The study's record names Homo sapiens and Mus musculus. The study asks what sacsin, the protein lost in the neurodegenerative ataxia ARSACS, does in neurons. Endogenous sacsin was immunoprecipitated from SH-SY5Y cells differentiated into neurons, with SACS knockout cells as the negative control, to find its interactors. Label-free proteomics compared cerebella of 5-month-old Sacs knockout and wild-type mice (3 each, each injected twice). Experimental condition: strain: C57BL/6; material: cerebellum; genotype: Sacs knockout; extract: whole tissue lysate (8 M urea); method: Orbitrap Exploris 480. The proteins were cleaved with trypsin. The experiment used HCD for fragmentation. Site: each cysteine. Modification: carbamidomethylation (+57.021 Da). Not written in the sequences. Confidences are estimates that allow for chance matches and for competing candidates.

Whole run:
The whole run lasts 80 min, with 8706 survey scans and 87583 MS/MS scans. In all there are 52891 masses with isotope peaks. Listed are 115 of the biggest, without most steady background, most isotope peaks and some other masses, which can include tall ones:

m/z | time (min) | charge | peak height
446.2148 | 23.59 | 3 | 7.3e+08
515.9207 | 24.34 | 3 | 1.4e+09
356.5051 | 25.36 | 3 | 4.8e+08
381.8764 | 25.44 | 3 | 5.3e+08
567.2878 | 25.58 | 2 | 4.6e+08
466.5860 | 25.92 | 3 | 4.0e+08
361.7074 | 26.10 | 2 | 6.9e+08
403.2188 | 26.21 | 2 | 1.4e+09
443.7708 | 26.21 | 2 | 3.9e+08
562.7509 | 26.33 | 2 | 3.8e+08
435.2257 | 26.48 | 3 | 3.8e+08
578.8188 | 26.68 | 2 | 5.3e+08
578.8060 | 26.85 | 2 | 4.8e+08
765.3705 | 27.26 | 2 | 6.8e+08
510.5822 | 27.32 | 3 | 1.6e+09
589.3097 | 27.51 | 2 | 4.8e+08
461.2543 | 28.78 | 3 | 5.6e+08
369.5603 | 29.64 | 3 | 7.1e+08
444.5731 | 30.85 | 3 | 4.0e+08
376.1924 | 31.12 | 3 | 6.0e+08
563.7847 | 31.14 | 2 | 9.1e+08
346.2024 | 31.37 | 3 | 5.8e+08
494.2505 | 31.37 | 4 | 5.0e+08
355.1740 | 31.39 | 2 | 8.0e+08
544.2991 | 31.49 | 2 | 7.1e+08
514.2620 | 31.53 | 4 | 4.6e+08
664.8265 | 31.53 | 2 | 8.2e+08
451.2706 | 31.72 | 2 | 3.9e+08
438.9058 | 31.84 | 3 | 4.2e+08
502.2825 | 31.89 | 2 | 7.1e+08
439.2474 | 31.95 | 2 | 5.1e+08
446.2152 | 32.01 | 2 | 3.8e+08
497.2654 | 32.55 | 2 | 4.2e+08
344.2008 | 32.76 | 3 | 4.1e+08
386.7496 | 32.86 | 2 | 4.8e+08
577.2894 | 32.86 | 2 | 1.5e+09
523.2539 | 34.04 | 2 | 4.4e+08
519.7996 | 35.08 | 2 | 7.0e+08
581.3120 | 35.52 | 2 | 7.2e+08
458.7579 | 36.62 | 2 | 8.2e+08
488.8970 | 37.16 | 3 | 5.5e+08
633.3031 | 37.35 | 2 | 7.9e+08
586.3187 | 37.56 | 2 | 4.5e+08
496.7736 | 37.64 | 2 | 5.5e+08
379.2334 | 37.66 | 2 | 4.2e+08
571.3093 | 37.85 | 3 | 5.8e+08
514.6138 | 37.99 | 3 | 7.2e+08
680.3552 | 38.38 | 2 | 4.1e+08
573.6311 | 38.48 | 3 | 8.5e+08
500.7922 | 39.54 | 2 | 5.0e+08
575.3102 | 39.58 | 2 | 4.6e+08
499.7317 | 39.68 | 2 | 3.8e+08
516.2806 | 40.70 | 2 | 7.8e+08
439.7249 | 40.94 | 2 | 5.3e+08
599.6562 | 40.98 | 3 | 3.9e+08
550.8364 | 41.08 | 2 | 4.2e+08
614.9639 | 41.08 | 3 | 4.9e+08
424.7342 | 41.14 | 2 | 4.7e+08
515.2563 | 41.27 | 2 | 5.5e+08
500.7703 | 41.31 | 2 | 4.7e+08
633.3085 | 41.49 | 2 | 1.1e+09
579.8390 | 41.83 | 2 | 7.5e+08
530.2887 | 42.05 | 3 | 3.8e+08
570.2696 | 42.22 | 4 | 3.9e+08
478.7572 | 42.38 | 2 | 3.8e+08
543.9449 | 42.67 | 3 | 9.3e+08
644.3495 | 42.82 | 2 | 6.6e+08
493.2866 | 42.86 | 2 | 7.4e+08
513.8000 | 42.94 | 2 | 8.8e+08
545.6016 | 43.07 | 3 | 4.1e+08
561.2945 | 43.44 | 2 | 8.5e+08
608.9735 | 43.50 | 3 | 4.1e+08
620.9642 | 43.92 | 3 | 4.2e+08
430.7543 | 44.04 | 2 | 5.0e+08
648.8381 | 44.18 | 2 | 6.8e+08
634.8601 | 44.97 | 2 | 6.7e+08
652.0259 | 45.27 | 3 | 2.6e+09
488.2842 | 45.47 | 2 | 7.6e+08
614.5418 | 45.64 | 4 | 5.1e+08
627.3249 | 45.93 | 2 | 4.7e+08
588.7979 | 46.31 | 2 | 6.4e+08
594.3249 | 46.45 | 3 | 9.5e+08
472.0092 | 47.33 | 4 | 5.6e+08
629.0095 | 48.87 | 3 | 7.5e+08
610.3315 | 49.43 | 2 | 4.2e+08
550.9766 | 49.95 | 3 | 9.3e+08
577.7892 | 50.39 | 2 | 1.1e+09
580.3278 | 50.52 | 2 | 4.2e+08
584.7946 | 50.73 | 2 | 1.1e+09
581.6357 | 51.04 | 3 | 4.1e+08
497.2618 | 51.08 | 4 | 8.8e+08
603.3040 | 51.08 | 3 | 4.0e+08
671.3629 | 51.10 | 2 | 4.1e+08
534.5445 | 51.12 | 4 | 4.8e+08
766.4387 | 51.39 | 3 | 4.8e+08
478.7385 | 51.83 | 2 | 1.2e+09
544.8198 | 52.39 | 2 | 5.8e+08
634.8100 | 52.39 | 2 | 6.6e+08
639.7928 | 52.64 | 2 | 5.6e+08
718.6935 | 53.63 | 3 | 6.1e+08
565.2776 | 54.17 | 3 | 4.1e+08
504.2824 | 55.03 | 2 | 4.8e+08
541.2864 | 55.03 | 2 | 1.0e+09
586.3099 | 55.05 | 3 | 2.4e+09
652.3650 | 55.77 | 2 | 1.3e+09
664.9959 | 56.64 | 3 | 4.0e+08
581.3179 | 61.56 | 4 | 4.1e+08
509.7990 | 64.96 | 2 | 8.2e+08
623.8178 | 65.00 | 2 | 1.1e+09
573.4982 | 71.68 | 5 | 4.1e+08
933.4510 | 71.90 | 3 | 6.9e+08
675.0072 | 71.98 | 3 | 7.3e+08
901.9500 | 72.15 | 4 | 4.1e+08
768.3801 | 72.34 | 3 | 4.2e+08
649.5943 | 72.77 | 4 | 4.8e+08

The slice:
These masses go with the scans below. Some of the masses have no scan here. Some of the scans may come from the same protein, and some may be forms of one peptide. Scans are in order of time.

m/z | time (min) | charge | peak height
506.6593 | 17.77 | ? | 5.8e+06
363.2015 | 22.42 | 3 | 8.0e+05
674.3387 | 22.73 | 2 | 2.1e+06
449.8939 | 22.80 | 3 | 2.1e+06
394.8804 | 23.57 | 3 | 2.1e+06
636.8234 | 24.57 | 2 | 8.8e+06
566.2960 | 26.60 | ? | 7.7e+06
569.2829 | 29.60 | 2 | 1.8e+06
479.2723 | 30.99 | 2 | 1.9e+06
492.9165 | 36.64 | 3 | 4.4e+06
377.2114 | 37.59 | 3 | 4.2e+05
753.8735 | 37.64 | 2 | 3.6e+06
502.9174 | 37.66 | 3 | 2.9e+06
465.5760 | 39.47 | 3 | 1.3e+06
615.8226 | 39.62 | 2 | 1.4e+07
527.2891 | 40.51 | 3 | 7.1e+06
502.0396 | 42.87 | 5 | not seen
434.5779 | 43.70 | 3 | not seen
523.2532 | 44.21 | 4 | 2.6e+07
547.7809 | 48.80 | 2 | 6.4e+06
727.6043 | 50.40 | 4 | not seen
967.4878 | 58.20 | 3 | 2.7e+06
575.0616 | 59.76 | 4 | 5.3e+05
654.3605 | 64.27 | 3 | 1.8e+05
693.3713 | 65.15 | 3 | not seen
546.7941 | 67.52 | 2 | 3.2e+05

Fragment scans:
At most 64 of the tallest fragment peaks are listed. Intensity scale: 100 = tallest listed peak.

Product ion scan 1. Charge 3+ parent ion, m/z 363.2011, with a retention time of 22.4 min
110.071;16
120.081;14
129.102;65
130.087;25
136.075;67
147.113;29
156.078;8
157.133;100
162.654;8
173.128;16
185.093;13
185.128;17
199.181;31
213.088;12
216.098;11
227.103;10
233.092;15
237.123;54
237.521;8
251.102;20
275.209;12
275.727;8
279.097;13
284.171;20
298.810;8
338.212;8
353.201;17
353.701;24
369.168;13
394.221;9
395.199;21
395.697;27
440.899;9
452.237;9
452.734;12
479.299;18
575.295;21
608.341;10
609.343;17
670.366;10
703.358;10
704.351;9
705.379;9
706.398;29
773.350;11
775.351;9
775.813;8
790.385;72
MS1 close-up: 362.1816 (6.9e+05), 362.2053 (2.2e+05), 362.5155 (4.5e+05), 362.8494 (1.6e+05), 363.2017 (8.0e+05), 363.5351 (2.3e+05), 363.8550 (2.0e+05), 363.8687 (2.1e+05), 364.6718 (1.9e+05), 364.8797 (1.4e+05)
Labelled peaks:
imm H 110.071
y1-H2O 129.102
y1-NH3 130.087
imm Y 136.075
y1 147.113
a2 157.133
b2 185.128
int SQ 216.098
y2 284.171
y3-H2O 394.221
y3-NH3 395.199
y6 2+ 395.697
y7 2+ 452.237
y4 575.295
y5 703.358
y6-NH3 773.350
y6 790.385
Sequence: ALISQYQHK
Conf.: 0.99
Source protein: Dedicator of cytokinesis protein 3 (Dock3, Q8CIQ7)

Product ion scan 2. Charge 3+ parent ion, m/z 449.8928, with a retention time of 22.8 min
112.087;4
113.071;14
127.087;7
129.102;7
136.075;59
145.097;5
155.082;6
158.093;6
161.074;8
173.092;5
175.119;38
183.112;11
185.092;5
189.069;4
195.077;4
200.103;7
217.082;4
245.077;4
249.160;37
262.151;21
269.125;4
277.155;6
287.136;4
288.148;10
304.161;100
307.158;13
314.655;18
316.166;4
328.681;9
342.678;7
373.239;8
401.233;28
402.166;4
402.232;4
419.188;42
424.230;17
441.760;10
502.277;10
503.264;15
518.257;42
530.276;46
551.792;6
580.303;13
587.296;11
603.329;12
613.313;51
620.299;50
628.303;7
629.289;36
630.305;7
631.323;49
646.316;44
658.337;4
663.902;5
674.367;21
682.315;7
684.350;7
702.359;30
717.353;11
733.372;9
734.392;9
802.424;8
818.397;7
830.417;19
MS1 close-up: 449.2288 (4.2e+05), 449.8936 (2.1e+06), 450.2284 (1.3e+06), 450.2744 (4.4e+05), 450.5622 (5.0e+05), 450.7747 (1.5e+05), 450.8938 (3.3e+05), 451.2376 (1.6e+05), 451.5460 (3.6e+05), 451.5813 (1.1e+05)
Labelled peaks:
imm R-NH3 112.087
int TA-CO 145.097
int TA-H2O 155.082
y1-NH3 158.093
int TA 173.092
y1 175.119
int AQ 200.103
int DE-CO 217.082
int DE 245.077
y2-NH3 287.136
b2 288.148
y2 304.161
b5-H2O 2+ 307.158
y5-H2O 2+ 314.655
b5 2+ 316.166
b6-H2O 2+ 342.678
a3 373.239
b3 401.233
y3-NH3 402.166
y3 419.188
a4 502.277
y4 518.257
b4 530.276
a5 603.329
b5-H2O 613.313
y5-H2O 628.303
y5-NH3 629.289
b5 631.323
y5 646.316
a6 674.367
b6-H2O 684.350
b6 702.359
y6 717.353
a7 802.424
y7 818.397
b7 830.417
Sequence: RMIETAQVDER
Conf.: 0.99
Source protein: Ras-related protein Rab-21 (Rab21, P35282)

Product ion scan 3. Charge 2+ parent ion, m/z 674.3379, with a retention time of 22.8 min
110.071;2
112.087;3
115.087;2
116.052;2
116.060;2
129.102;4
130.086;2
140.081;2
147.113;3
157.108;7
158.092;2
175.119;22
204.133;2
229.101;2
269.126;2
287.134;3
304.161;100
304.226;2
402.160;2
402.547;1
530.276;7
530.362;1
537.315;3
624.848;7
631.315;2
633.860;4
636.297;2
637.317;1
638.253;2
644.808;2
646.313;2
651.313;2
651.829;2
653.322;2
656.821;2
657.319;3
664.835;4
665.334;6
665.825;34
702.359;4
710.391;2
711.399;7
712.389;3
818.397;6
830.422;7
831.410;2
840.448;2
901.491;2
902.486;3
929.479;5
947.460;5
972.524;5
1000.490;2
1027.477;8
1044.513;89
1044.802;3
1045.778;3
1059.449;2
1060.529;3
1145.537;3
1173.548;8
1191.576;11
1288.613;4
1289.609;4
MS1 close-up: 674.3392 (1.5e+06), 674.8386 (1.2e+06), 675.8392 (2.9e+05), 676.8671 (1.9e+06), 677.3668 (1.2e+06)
Same neutral mass as scan 2, at another charge and at about the same time. The peaks in common include that scan's b4, b5, b6, b7, y1, y2, y5 and y7.
Labelled peaks:
imm R-NH3 112.087
y1-H2O 157.108
y1-NH3 158.092
y1 175.119
y2-NH3 287.134
y2 304.161
y3-NH3 402.160
b4 530.276
b5 631.315
y5 646.313
parent-H2O 2+ 665.334
parent-NH3 2+ 665.825
b6 702.359
y7 818.397
b7 830.422
a8 901.491
b8 929.479
b9-NH3 1027.477
b9 1044.513
y9 1060.529
b10 1173.548
y10 1191.576
Sequence: RMIETAQVDER
Conf.: 0.99
Source protein: Ras-related protein Rab-21 (Rab21, P35282)

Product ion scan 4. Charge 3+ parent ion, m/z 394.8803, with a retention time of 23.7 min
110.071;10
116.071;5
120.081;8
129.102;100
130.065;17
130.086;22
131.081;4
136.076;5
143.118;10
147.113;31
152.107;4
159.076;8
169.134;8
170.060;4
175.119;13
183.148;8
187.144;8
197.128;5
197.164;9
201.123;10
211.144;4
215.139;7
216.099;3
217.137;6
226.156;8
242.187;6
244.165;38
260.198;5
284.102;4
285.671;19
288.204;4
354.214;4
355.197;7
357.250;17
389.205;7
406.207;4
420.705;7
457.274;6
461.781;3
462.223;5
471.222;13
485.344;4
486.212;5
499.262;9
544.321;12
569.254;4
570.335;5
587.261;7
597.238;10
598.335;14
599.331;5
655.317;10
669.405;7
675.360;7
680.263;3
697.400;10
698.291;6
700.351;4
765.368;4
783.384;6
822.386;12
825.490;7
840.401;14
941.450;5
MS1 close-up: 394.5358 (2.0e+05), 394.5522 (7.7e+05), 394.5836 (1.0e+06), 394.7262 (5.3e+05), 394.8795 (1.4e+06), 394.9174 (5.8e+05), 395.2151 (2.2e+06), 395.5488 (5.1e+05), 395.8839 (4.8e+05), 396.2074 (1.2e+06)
Labelled peaks:
y1-H2O 129.102
y1-NH3 130.086
y1 147.113
int TGG 216.099
y2-H2O 226.156
b2 242.187
y2 244.165
y3-H2O 354.214
y3-NH3 355.197
parent-NH3 3+ 389.205
b8 2+ 406.207
y8 2+ 420.705
b5 457.274
y9-H2O 2+ 462.223
y9 2+ 471.222
y5 655.317
y7 783.384
y8 840.401
y9 941.450
Sequence: KLTGGAN[-17.0265]WQPK
Conf.: 0.70
Source protein: Clathrin coat assembly protein AP180 (Snap91, Q61548), if the peptide is right

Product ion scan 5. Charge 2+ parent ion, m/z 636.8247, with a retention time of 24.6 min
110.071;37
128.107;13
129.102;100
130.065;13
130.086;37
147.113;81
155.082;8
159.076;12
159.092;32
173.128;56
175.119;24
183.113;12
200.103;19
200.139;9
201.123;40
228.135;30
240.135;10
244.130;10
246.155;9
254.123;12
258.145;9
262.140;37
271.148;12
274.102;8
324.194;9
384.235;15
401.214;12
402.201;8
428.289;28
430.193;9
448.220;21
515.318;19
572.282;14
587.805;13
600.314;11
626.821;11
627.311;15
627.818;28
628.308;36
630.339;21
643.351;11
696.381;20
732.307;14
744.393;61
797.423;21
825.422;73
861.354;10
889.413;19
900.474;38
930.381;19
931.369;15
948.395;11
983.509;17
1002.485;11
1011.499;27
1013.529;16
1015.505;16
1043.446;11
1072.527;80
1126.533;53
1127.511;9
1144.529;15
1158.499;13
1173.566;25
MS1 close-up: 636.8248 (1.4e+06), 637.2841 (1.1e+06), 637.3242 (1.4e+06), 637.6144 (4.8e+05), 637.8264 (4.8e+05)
Labelled peaks:
y1-H2O 129.102
y1-NH3 130.086
y1 147.113
imm W 159.092
y2-H2O 244.130
b2-NH3 254.123
y2 262.140
b2 271.148
b3 384.235
y3 448.220
parent-H2O 2+ 627.818
parent-NH3 2+ 628.308
b6 696.381
a7 797.423
b7 825.422
y7 889.413
a8 983.509
y8 1002.485
b8 1011.499
b9 1126.533
Sequence: NRLPSQEWDK
Conf.: 0.90
Source protein: Alpha-1,3/1,6-mannosyltransferase ALG2 (Alg2, Q9DBE8)

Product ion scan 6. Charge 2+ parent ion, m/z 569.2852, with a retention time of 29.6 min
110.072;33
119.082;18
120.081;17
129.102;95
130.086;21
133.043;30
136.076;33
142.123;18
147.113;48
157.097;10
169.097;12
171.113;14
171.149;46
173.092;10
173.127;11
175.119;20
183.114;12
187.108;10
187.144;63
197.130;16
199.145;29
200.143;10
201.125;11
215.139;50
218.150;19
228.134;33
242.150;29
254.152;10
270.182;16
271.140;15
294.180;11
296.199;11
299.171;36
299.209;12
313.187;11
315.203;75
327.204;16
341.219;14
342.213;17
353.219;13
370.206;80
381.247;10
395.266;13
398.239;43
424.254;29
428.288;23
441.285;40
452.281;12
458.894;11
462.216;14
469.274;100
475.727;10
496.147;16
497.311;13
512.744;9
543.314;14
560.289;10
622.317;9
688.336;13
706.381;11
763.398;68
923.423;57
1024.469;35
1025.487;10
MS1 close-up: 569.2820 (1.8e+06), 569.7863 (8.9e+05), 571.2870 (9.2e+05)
Labelled peaks:
y1-H2O 129.102
y1-NH3 130.086
imm C(cam) 133.043
imm Y 136.076
y1 147.113
a2 187.144
b2-H2O 197.130
y2-NH3 201.125
b2 215.139
y2 218.150
y3 315.203
y4 428.288
y8 2+ 462.216
int CGYD 496.147
y9 2+ 512.744
y5 543.314
y6 706.381
y7 763.398
y8 923.423
y9 1024.469
Sequence: ITCGYDLPAK
Conf.: 0.99
Source protein: ADP-ribose glycohydrolase MACROD2 (Macrod2, Q3UYG8)

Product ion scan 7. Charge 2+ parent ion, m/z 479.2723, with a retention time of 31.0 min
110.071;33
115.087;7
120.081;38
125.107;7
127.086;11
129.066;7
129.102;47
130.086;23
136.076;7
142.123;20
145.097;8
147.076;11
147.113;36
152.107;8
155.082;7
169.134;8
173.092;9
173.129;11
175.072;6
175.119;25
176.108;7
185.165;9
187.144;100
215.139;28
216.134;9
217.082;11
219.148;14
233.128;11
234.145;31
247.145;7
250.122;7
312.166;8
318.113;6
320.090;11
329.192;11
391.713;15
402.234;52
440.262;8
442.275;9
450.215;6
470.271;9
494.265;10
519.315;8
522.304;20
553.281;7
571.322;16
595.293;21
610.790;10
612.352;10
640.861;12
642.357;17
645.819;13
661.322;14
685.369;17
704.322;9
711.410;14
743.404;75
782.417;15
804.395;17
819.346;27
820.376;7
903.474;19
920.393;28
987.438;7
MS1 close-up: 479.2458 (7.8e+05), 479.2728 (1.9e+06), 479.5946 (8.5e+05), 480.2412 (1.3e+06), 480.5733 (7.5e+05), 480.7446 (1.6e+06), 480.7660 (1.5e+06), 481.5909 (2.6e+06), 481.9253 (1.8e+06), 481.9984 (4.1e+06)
Labelled peaks:
y1 175.119
a2 187.144
b2 215.139
y3-NH3 312.166
y3 329.192
y4 442.275
parent-H2O 2+ 470.271
y5 571.322
y6 642.357
y7 743.404
Sequence: TITAEIPGR
Conf.: 0.99
Source protein: Protein ARK2N (Ark2n, Q8BH50)

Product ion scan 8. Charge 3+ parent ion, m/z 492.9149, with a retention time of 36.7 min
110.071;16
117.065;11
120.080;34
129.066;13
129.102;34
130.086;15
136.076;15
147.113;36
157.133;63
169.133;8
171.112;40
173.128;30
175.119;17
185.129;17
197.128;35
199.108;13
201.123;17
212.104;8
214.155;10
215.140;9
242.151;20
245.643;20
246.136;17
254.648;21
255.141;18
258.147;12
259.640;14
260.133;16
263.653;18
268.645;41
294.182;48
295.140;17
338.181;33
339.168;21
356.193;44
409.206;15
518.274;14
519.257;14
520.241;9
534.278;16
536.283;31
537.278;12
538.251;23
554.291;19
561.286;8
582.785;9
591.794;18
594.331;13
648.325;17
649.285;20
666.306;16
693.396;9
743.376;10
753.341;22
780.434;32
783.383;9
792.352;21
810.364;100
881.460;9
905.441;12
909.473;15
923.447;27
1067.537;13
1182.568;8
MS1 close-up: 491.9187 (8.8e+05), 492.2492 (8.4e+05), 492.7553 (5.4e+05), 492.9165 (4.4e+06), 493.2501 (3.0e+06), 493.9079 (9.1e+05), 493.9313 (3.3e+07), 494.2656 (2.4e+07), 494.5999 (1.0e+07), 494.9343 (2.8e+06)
Labelled peaks:
imm F 120.080
y1-H2O 129.102
y1-NH3 130.086
y1 147.113
int LG 171.112
int TL-H2O 197.128
int PT 199.108
int NP 212.104
a2 214.155
int TL 215.140
b2 242.151
int LGS 258.147
y2 294.182
b3-H2O 338.181
b3-NH3 339.168
b3 356.193
y3 409.206
y4-H2O 520.241
b5-H2O 536.283
y4 538.251
b5 554.291
y5-NH3 649.285
y5 666.306
y6 753.341
y7-H2O 792.352
y7 810.364
y8-H2O 905.441
y8 923.447
Sequence: QINPTLGSQEDFK
Conf.: 0.99
Source protein: Amino acid transporter heavy chain SLC3A2 (Slc3a2, P10852)

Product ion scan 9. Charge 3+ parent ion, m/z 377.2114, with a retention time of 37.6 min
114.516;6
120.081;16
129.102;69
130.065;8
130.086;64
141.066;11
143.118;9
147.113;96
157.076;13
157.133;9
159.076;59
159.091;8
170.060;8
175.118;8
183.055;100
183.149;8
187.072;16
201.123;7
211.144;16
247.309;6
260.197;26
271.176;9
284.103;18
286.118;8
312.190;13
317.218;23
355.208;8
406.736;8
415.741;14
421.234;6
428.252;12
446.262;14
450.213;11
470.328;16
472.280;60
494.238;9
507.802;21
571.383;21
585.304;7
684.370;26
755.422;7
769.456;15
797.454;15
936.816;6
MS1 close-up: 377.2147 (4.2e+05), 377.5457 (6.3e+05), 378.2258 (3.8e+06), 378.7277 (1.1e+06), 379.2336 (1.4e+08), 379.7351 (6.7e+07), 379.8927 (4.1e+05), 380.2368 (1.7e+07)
Labelled peaks:
y1-H2O 129.102
y1-NH3 130.086
y1 147.113
a2 159.076
b2 187.072
y2 260.197
y3 317.218
y7-H2O 2+ 406.736
y7 2+ 415.741
y4-H2O 428.252
y4 446.262
y8 2+ 472.280
y9 2+ 507.802
b5 585.304
b6 684.370
Sequence: DALREVEGLK
Conf.: 0.50
Lower-ranked matches: DAIREVEGLK [0.50]
The I/L forms fit the peaks equally well.
Source protein: Rho guanine nucleotide exchange factor 2 (Arhgef2, Q60875)

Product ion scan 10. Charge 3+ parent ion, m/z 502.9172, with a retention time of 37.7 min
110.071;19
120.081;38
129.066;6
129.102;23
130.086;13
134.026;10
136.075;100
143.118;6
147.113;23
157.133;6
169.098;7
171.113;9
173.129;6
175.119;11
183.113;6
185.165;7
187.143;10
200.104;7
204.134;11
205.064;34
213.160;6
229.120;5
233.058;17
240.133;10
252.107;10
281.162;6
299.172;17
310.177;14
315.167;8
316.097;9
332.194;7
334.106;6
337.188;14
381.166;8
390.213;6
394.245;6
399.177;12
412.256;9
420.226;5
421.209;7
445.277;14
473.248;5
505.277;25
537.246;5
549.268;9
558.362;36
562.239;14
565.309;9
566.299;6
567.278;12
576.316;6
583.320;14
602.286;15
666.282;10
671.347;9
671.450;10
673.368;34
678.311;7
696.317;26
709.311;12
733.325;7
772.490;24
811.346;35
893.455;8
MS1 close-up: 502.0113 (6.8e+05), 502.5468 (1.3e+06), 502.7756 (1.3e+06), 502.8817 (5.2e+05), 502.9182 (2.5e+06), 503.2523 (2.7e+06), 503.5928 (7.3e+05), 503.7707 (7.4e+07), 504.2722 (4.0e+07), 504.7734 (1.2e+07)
Labelled peaks:
y1-H2O 129.102
y1-NH3 130.086
imm Y 136.075
y1 147.113
b2 200.104
b3-H2O 281.162
b3 299.172
y2 310.177
b4-H2O 394.245
b4 412.256
y3-H2O 420.226
y3-NH3 421.209
y4-H2O 549.268
b6-H2O 565.309
b6-NH3 566.299
y4 567.278
b6 583.320
y5-H2O 678.311
y5 696.317
y6 811.346
Sequence: QAVIGNLDEEQYK
Conf.: 0.99
Source protein: Uncharacterized protein KIAA0513 (Kiaa0513, Q8R0A7)
Looks chimeric with: IGYPAPNFK (2+, m/z 503.77): b2 171.113, y4 505.277, y5 576.316, y6 673.368, y8 893.455

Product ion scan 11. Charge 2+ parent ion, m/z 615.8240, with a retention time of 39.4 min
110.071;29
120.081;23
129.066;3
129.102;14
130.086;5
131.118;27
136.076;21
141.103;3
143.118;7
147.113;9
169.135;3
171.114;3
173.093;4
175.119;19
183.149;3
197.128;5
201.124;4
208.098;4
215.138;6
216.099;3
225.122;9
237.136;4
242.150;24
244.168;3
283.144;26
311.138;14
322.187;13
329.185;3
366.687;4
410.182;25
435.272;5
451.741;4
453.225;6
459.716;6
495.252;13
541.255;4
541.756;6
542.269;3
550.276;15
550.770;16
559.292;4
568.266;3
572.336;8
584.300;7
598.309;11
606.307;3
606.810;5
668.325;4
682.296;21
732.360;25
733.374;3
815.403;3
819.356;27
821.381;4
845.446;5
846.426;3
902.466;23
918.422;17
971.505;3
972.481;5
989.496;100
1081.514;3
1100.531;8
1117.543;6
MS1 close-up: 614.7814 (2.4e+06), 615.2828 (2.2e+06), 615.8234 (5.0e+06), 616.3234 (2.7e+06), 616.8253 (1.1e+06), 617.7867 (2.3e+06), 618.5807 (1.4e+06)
Labelled peaks:
imm H 110.071
imm F 120.081
int GI-CO 143.118
int GI 171.114
y1 175.119
int QS 216.099
b2-NH3 225.122
b2 242.150
y2 322.187
b3 329.185
y5 2+ 366.687
y3 435.272
y7 2+ 451.741
y8 2+ 495.252
y9-H2O 2+ 550.276
y9-NH3 2+ 550.770
y4 572.336
y5 732.360
y6 845.446
y7 902.466
y8-NH3 972.481
y8 989.496
y9-NH3 1100.531
y9 1117.543
Sequence: LQSGICHLFR
Conf.: 0.99
Source protein: Aspartate--tRNA ligase, cytoplasmic (Dars1, Q922B2)
Looks chimeric with: FYVHNDMFR (2+, m/z 614.78): b2 311.138, y3 453.225, y5 682.296, y6 819.356, y7 918.422

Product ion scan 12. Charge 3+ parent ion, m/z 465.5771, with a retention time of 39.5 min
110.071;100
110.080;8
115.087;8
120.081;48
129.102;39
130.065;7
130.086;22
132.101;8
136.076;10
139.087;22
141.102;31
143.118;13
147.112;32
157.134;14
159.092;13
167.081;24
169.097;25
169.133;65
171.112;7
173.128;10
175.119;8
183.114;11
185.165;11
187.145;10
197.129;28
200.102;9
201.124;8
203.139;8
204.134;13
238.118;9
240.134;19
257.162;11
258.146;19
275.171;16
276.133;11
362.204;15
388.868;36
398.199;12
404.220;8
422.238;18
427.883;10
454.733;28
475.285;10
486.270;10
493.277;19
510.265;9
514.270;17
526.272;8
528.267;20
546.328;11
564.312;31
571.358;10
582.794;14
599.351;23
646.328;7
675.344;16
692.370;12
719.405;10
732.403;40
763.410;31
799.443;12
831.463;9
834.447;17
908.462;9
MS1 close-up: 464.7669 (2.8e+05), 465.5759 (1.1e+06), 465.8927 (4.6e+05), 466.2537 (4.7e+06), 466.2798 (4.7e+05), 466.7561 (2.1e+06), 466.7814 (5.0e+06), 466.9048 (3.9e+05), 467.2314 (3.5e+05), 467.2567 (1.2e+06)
Labelled peaks:
imm H 110.071
imm F 120.081
y1 132.101
y2 203.139
b8 2+ 454.733
b4 486.270
b9 2+ 528.267
a5 571.358
b5 599.351
b8 908.462
Sequence: ERSLLHGDFHAL
Conf.: 0.55
Lower-ranked matches: SLDWQMVFLQK [0.15]
Another sequence also explains some of the peaks.
Source protein: Amino acid transporter heavy chain SLC3A2 (Slc3a2, P10852), if the peptide is right

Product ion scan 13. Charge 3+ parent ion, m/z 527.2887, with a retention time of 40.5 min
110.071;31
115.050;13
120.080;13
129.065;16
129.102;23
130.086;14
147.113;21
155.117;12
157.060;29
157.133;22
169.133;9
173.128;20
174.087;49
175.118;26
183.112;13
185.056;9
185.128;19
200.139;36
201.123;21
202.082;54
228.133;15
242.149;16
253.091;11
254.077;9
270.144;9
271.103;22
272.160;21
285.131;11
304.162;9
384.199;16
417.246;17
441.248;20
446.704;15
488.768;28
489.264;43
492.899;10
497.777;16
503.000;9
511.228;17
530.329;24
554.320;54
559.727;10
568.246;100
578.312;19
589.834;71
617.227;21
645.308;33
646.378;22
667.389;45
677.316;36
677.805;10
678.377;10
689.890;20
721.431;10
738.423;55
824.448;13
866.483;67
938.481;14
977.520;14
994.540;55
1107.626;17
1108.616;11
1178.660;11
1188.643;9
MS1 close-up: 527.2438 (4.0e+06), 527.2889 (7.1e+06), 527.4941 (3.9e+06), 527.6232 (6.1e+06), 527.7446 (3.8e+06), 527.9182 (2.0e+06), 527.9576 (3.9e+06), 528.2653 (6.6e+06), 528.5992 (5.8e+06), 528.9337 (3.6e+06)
Labelled peaks:
imm H 110.071
int LA-CO 157.133
int SL-CO 173.128
a2 174.087
y1 175.118
int SL-H2O 183.112
b2-NH3 185.056
int LA 185.128
int SL 201.123
b2 202.082
int LQ 242.149
b3-H2O 271.103
int SLA 272.160
y2 304.162
y3 417.246
int ALQQ 441.248
y8-H2O 2+ 488.768
y8-NH3 2+ 489.264
y8 2+ 497.777
y4 530.329
y9 2+ 554.320
y10 2+ 589.834
y11 2+ 646.378
y5 667.389
y12 2+ 689.890
y6 738.423
y7 866.483
y8-NH3 977.520
y8 994.540
y9 1107.626
y10 1178.660
Sequence: NSSLALQQAHLLER
Conf.: 0.99
Source protein: Huntingtin (Htt, P42859)

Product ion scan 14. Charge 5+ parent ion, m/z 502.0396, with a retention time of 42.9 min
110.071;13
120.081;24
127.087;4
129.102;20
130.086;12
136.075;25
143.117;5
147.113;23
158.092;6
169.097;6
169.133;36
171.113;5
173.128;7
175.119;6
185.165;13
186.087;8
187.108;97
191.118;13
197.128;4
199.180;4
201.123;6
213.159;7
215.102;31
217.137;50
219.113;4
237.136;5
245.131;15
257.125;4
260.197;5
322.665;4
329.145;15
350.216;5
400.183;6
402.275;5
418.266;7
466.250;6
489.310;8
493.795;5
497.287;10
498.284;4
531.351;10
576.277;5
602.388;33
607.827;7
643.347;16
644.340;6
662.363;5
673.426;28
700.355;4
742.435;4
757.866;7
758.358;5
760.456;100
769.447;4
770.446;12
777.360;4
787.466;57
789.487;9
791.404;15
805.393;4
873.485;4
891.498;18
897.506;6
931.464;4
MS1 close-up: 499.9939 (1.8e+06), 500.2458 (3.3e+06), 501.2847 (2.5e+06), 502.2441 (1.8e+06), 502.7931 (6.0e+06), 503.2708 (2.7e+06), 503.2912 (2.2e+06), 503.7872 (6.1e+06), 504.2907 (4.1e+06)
Labelled peaks:
imm H 110.071
imm F 120.081
y1-H2O 129.102
y1-NH3 130.086
imm Y 136.075
y1 147.113
b2 237.136
b5 2+ 322.665
b3 350.216
b4 497.287
y4 576.277
y11 2+ 700.355
y12 2+ 757.866
Sequence: VHLFM[+15.9949]AGGYDDRIPENVEHYK
Conf.: 0.90
Source protein: Alpha-1,3/1,6-mannosyltransferase ALG2 (Alg2, Q9DBE8)

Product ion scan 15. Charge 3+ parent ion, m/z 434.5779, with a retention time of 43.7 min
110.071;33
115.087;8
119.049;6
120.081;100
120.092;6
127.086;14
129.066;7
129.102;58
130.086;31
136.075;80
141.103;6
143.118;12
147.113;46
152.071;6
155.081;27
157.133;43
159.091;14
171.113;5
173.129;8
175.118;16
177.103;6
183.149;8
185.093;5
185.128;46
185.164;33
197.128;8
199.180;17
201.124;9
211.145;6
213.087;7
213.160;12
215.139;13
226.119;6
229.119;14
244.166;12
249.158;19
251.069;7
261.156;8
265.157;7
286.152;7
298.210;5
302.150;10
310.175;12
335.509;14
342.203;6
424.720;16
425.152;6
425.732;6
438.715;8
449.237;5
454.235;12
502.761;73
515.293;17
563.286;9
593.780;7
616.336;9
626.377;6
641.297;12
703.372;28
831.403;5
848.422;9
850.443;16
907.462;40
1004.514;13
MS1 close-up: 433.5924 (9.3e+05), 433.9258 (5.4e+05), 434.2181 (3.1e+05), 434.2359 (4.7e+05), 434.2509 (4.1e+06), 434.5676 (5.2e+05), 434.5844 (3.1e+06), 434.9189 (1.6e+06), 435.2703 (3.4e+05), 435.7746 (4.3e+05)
Labelled peaks:
imm F 120.081
int PG-CO 127.086
y1-H2O 129.102
y1-NH3 130.086
y1 147.113
int PG 155.081
a2 157.133
int LP-CO 183.149
b2 185.128
int LP 211.145
b3 298.210
int PGF 302.150
y9 3+ 335.509
y8 2+ 454.235
y9 2+ 502.761
y4 515.293
y5 616.336
y6 703.372
y7 850.443
y8 907.462
y9 1004.514
Sequence: LALPGFSTPRDK
Conf.: 0.99
Source protein: Arf-GAP with SH3 domain, ANK repeat and PH domain-containing protein 1 (Asap1, Q9QWY8)

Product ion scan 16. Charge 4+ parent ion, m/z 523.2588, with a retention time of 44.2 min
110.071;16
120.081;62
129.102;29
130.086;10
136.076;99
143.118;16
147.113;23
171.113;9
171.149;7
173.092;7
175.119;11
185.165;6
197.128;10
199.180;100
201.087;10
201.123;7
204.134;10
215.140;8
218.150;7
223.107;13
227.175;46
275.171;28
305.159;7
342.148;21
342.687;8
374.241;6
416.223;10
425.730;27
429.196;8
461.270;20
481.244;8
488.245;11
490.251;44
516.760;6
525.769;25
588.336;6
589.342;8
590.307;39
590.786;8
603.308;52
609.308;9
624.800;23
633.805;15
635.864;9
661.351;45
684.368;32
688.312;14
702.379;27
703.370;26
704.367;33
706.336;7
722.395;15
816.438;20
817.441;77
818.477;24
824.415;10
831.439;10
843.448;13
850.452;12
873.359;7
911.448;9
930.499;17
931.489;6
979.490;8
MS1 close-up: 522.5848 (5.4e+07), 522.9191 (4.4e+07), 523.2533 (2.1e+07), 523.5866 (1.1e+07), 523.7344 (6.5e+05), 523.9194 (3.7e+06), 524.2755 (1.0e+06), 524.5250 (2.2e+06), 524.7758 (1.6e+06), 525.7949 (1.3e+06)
Labelled peaks:
imm H 110.071
y1-H2O 129.102
y1-NH3 130.086
imm Y 136.076
y1 147.113
y2-NH3 201.123
y2 218.150
y3 275.171
b5 2+ 305.159
y4 374.241
b7 2+ 425.730
y5 461.270
b8-H2O 2+ 481.244
b8 2+ 490.251
b9-H2O 2+ 516.760
b9 2+ 525.769
b5 609.308
b11-H2O 2+ 624.800
b11 2+ 633.805
y7 661.351
b12-H2O 2+ 706.336
b6 722.395
y8 824.415
b7 850.452
y9 911.448
b8 979.490
Sequence: ERHVSIQEAESYAESVGAK
Conf.: 0.99
Source protein: Ras-related protein Rab-21 (Rab21, P35282)

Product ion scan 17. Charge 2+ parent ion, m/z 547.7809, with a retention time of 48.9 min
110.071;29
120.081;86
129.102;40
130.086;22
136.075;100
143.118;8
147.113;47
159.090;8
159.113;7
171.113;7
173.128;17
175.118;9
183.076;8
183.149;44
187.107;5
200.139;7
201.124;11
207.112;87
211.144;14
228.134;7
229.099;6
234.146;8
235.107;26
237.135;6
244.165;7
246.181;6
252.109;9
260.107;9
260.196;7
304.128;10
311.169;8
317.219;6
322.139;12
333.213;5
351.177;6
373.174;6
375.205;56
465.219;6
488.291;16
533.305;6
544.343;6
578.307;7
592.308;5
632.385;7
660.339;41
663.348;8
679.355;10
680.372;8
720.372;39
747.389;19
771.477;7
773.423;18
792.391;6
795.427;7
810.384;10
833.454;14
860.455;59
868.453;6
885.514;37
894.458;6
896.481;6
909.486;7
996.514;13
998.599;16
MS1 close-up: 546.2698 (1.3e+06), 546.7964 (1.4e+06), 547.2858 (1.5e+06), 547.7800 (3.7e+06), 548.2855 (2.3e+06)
Labelled peaks:
y1-H2O 129.102
y1-NH3 130.086
imm Y 136.075
int LG-CO 143.118
y1 147.113
int LG 171.113
int SL-CO 173.128
int LP-CO 183.149
int SL 201.124
a2 207.112
int LP 211.144
int PM 229.099
b2 235.107
b3-H2O 304.128
b3 322.139
int SLGD 373.174
y3 375.205
y4 488.291
y6 660.339
y7 773.423
y8 860.455
Sequence: AYSLGDLPMK
Conf.: 0.99
Source protein: G protein-activated inward rectifier potassium channel 1 (Kcnj3, P63250)

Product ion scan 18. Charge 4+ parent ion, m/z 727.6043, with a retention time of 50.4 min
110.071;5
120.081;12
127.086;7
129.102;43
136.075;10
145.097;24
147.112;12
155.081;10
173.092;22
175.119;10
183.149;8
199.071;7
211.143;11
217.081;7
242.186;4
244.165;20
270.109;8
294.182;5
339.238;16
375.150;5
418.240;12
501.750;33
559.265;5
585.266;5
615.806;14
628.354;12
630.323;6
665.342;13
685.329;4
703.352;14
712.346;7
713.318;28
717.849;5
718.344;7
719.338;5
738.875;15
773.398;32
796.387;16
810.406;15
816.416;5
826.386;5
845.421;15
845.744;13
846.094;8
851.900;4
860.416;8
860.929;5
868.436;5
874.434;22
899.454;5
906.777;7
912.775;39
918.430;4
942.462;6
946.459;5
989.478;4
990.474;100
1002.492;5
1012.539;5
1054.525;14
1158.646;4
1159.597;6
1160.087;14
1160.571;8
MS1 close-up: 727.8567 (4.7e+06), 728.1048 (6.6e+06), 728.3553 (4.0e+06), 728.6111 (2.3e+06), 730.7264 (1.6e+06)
Labelled peaks:
imm F 120.081
y1-H2O 129.102
y1 147.112
y2 244.165
y3-H2O 339.238
b5 585.266
y11 2+ 628.354
a6 685.329
b6 713.318
y10 1158.646
Sequence: [+42.0106]-AEGERQPPPDSSEETPPTTQNFIIPK
Conf.: 0.35
Source protein: Serine/threonine-protein phosphatase 2A activator (Ptpa, P58389), if the peptide is right

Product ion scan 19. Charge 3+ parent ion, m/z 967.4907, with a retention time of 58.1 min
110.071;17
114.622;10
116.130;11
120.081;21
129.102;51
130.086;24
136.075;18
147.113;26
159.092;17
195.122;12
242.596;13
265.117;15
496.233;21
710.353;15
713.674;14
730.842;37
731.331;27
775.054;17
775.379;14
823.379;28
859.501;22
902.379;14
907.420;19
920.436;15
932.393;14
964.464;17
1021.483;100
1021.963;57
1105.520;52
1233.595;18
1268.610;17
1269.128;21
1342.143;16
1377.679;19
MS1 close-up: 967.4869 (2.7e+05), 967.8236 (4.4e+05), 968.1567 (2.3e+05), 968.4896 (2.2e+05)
Labelled peaks:
imm F 120.081
y1-H2O 129.102
y1-NH3 130.086
imm Y 136.075
y1 147.113
int YT 265.117
b8 2+ 496.233
b13 2+ 730.842
b15 2+ 823.379
y9 859.501
b17 2+ 907.420
b19 2+ 1021.483
b21 2+ 1105.520
b25 2+ 1268.610
b26 2+ 1342.143
b27 2+ 1377.679
Sequence: SRDYTRPDLPSGDGQPALDPAIAAAFAK
Conf.: 0.90
Source protein: Polypyrimidine tract-binding protein 2 (Ptbp2, Q91Z31)

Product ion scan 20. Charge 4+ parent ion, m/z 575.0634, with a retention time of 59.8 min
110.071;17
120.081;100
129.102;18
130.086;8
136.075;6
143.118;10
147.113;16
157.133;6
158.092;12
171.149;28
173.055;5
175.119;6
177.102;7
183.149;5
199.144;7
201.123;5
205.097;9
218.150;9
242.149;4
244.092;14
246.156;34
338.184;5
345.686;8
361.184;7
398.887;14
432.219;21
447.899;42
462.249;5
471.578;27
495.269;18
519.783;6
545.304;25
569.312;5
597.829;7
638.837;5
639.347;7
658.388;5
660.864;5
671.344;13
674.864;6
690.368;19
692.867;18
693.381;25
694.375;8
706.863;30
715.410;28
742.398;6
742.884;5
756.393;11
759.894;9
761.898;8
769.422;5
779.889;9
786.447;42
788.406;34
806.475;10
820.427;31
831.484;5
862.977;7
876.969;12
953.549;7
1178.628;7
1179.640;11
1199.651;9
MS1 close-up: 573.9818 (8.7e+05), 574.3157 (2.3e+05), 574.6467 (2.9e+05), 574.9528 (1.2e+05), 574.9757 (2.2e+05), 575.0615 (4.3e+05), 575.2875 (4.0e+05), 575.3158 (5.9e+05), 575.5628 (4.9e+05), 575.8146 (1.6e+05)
Labelled peaks:
imm H 110.071
imm F 120.081
y1-NH3 158.092
y1 175.119
int AVA 242.149
y2 246.156
y3 361.184
b10 3+ 398.887
y4 432.219
b11 3+ 447.899
b12 3+ 471.578
b8 2+ 519.783
y5 545.304
b9 2+ 569.312
b10 2+ 597.829
y6 658.388
b11 2+ 671.344
b12 2+ 706.863
y7 715.410
b13 2+ 756.393
y8-NH3 769.422
y8 786.447
b15 2+ 820.427
b16 2+ 876.969
Sequence: RLFNVDRHVGM[+15.9949]AVAGLLADAR
Conf.: 0.99
Source protein: Proteasome subunit alpha type-3 (Psma3, O70435)

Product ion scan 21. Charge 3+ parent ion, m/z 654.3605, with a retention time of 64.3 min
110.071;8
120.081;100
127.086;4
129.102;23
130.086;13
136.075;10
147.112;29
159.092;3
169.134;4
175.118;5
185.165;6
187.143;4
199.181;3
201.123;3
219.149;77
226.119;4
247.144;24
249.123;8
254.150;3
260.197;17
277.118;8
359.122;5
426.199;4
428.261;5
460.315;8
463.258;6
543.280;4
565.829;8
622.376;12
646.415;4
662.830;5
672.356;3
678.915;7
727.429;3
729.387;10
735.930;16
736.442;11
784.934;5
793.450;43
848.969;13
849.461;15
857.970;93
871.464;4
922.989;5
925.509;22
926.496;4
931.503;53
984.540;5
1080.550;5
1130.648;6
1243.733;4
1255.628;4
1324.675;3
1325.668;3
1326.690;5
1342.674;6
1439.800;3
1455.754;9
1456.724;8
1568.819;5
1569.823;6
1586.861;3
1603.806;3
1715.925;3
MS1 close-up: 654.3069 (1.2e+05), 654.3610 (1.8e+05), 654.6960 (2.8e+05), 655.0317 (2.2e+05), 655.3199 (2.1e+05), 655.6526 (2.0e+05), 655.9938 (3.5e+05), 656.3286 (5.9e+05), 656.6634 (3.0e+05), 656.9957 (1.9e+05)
Labelled peaks:
imm F 120.081
y1-H2O 129.102
y1-NH3 130.086
y1 147.112
y3 2+ 187.143
int SL 201.123
a2 219.149
b2 247.144
int FE-CO 249.123
y2 260.197
int FE 277.118
int EDN 359.122
y4 460.315
y10 2+ 565.829
y11 2+ 622.376
y6 646.415
y12 2+ 678.915
y13-NH3 2+ 727.429
y13 2+ 735.930
y14-NH3 2+ 784.934
y14 2+ 793.450
y15-H2O 2+ 848.969
y15-NH3 2+ 849.461
y15 2+ 857.970
y16-NH3 2+ 922.989
y16 2+ 931.503
y10 1130.648
y11 1243.733
Sequence: VFEDNLLNDRVSVSLLK
Conf.: 0.99
Source protein: Tubulin-specific chaperone D (Tbcd, Q8BYA0)

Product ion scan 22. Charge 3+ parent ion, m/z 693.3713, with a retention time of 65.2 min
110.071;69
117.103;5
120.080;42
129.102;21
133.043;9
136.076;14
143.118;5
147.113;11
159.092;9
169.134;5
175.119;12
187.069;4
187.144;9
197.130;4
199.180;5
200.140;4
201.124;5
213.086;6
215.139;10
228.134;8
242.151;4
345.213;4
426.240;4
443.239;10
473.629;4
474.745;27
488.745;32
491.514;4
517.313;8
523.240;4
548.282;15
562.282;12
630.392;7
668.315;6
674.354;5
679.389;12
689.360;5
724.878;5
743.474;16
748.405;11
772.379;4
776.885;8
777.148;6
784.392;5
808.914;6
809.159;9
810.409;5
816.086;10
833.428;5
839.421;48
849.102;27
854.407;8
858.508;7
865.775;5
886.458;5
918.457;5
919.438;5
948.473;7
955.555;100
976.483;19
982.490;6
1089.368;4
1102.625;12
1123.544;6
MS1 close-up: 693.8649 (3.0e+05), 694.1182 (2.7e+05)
Labelled peaks:
imm H 110.071
b2-NH3 2+ 120.080
imm C(cam) 133.043
imm Y 136.076
y1 175.119
int LT-CO 187.144
int LT-H2O 197.130
int PD 213.086
int LT 215.139
b7 2+ 488.745
y4 517.313
b8 2+ 562.282
y5 630.392
b10 2+ 668.315
b5 679.389
y6 743.474
b6 839.421
y7 858.508
y8 955.555
b7 976.483
y9 1102.625
b8 1123.544
Sequence: RVLFYCHFPDLLLTQR
Conf.: 0.99
Source protein: Alpha-1,3/1,6-mannosyltransferase ALG2 (Alg2, Q9DBE8)

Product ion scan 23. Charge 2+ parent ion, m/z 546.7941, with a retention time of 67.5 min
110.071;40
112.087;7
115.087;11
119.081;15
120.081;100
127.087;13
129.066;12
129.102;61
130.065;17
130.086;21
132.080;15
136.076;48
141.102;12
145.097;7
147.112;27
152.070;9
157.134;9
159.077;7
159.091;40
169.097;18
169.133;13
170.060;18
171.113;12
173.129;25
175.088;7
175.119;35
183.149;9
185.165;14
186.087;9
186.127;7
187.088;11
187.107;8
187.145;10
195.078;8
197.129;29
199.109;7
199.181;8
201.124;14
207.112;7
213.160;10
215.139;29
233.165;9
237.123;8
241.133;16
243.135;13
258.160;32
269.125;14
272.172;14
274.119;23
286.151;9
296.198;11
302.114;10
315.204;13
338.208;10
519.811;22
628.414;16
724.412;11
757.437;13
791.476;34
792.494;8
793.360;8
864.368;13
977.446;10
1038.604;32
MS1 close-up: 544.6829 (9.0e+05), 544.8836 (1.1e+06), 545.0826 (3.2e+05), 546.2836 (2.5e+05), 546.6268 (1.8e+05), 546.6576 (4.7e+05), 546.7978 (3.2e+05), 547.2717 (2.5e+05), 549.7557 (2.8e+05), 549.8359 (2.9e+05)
Labelled peaks:
imm R-NH3 112.087
imm Y 136.076
imm W 159.091
y1 175.119
a2 274.119
b2 302.114
y5 628.414
y6 791.476
Sequence: DWYLQLVR
Conf.: 0.90
Source protein: Huntingtin (Htt, P42859)

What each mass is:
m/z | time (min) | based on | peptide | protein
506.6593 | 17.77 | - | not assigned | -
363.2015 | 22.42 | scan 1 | ALISQYQHK | Dock3
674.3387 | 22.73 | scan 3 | RMIETAQVDER | Rab21
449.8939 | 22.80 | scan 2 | RMIETAQVDER | Rab21
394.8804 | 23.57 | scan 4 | KLTGGAN[-17.0265]WQPK (uncertain) | Snap91, if the peptide is right
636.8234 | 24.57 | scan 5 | NRLPSQEWDK | Alg2
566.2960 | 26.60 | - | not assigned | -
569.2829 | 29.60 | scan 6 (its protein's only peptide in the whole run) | ITCGYDLPAK | Macrod2 (rests on one peptide)
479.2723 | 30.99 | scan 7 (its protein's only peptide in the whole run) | TITAEIPGR | Ark2n (rests on one peptide)
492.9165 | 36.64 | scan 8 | QINPTLGSQEDFK | Slc3a2
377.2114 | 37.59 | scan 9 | DALREVEGLK (I or L uncertain) | Arhgef2
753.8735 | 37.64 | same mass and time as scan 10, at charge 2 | QAVIGNLDEEQYK | Kiaa0513
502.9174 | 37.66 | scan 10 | QAVIGNLDEEQYK | Kiaa0513
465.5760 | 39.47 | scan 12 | ERSLLHGDFHAL (uncertain) | Slc3a2, if the peptide is right
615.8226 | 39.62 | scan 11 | LQSGICHLFR | Dars1
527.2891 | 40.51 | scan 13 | NSSLALQQAHLLER | Htt
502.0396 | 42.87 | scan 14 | VHLFM[+15.9949]AGGYDDRIPENVEHYK | Alg2
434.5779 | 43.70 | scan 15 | LALPGFSTPRDK | Asap1
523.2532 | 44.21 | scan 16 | ERHVSIQEAESYAESVGAK | Rab21
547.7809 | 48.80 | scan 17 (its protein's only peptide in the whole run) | AYSLGDLPMK | Kcnj3 (rests on one peptide)
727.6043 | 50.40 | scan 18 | [+42.0106]-AEGERQPPPDSSEETPPTTQNFIIPK (only a guess) | Ptpa, if the peptide is right
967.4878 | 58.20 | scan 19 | SRDYTRPDLPSGDGQPALDPAIAAAFAK | Ptbp2
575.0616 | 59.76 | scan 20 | RLFNVDRHVGM[+15.9949]AVAGLLADAR | Psma3
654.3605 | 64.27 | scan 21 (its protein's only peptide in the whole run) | VFEDNLLNDRVSVSLLK | Tbcd (rests on one peptide)
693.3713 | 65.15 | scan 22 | RVLFYCHFPDLLLTQR | Alg2
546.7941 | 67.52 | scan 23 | DWYLQLVR | Htt

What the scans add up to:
- Scans 2, 3 and 16: 2 peptides of Ras-related protein Rab-21 (Rab21, P35282). These scans cover residues 137-155 and 177-187 of its 222 residues.
- Scans 5, 14 and 22: 3 peptides of Alpha-1,3/1,6-mannosyltransferase ALG2 (Alg2, Q9DBE8). These scans cover residues 132-147 and 252-282 of its 415 residues.
- Scans 13 and 23: 2 peptides of Huntingtin (Htt, P42859). These scans cover residues 599-612 and 2077-2084 of its 3119 residues.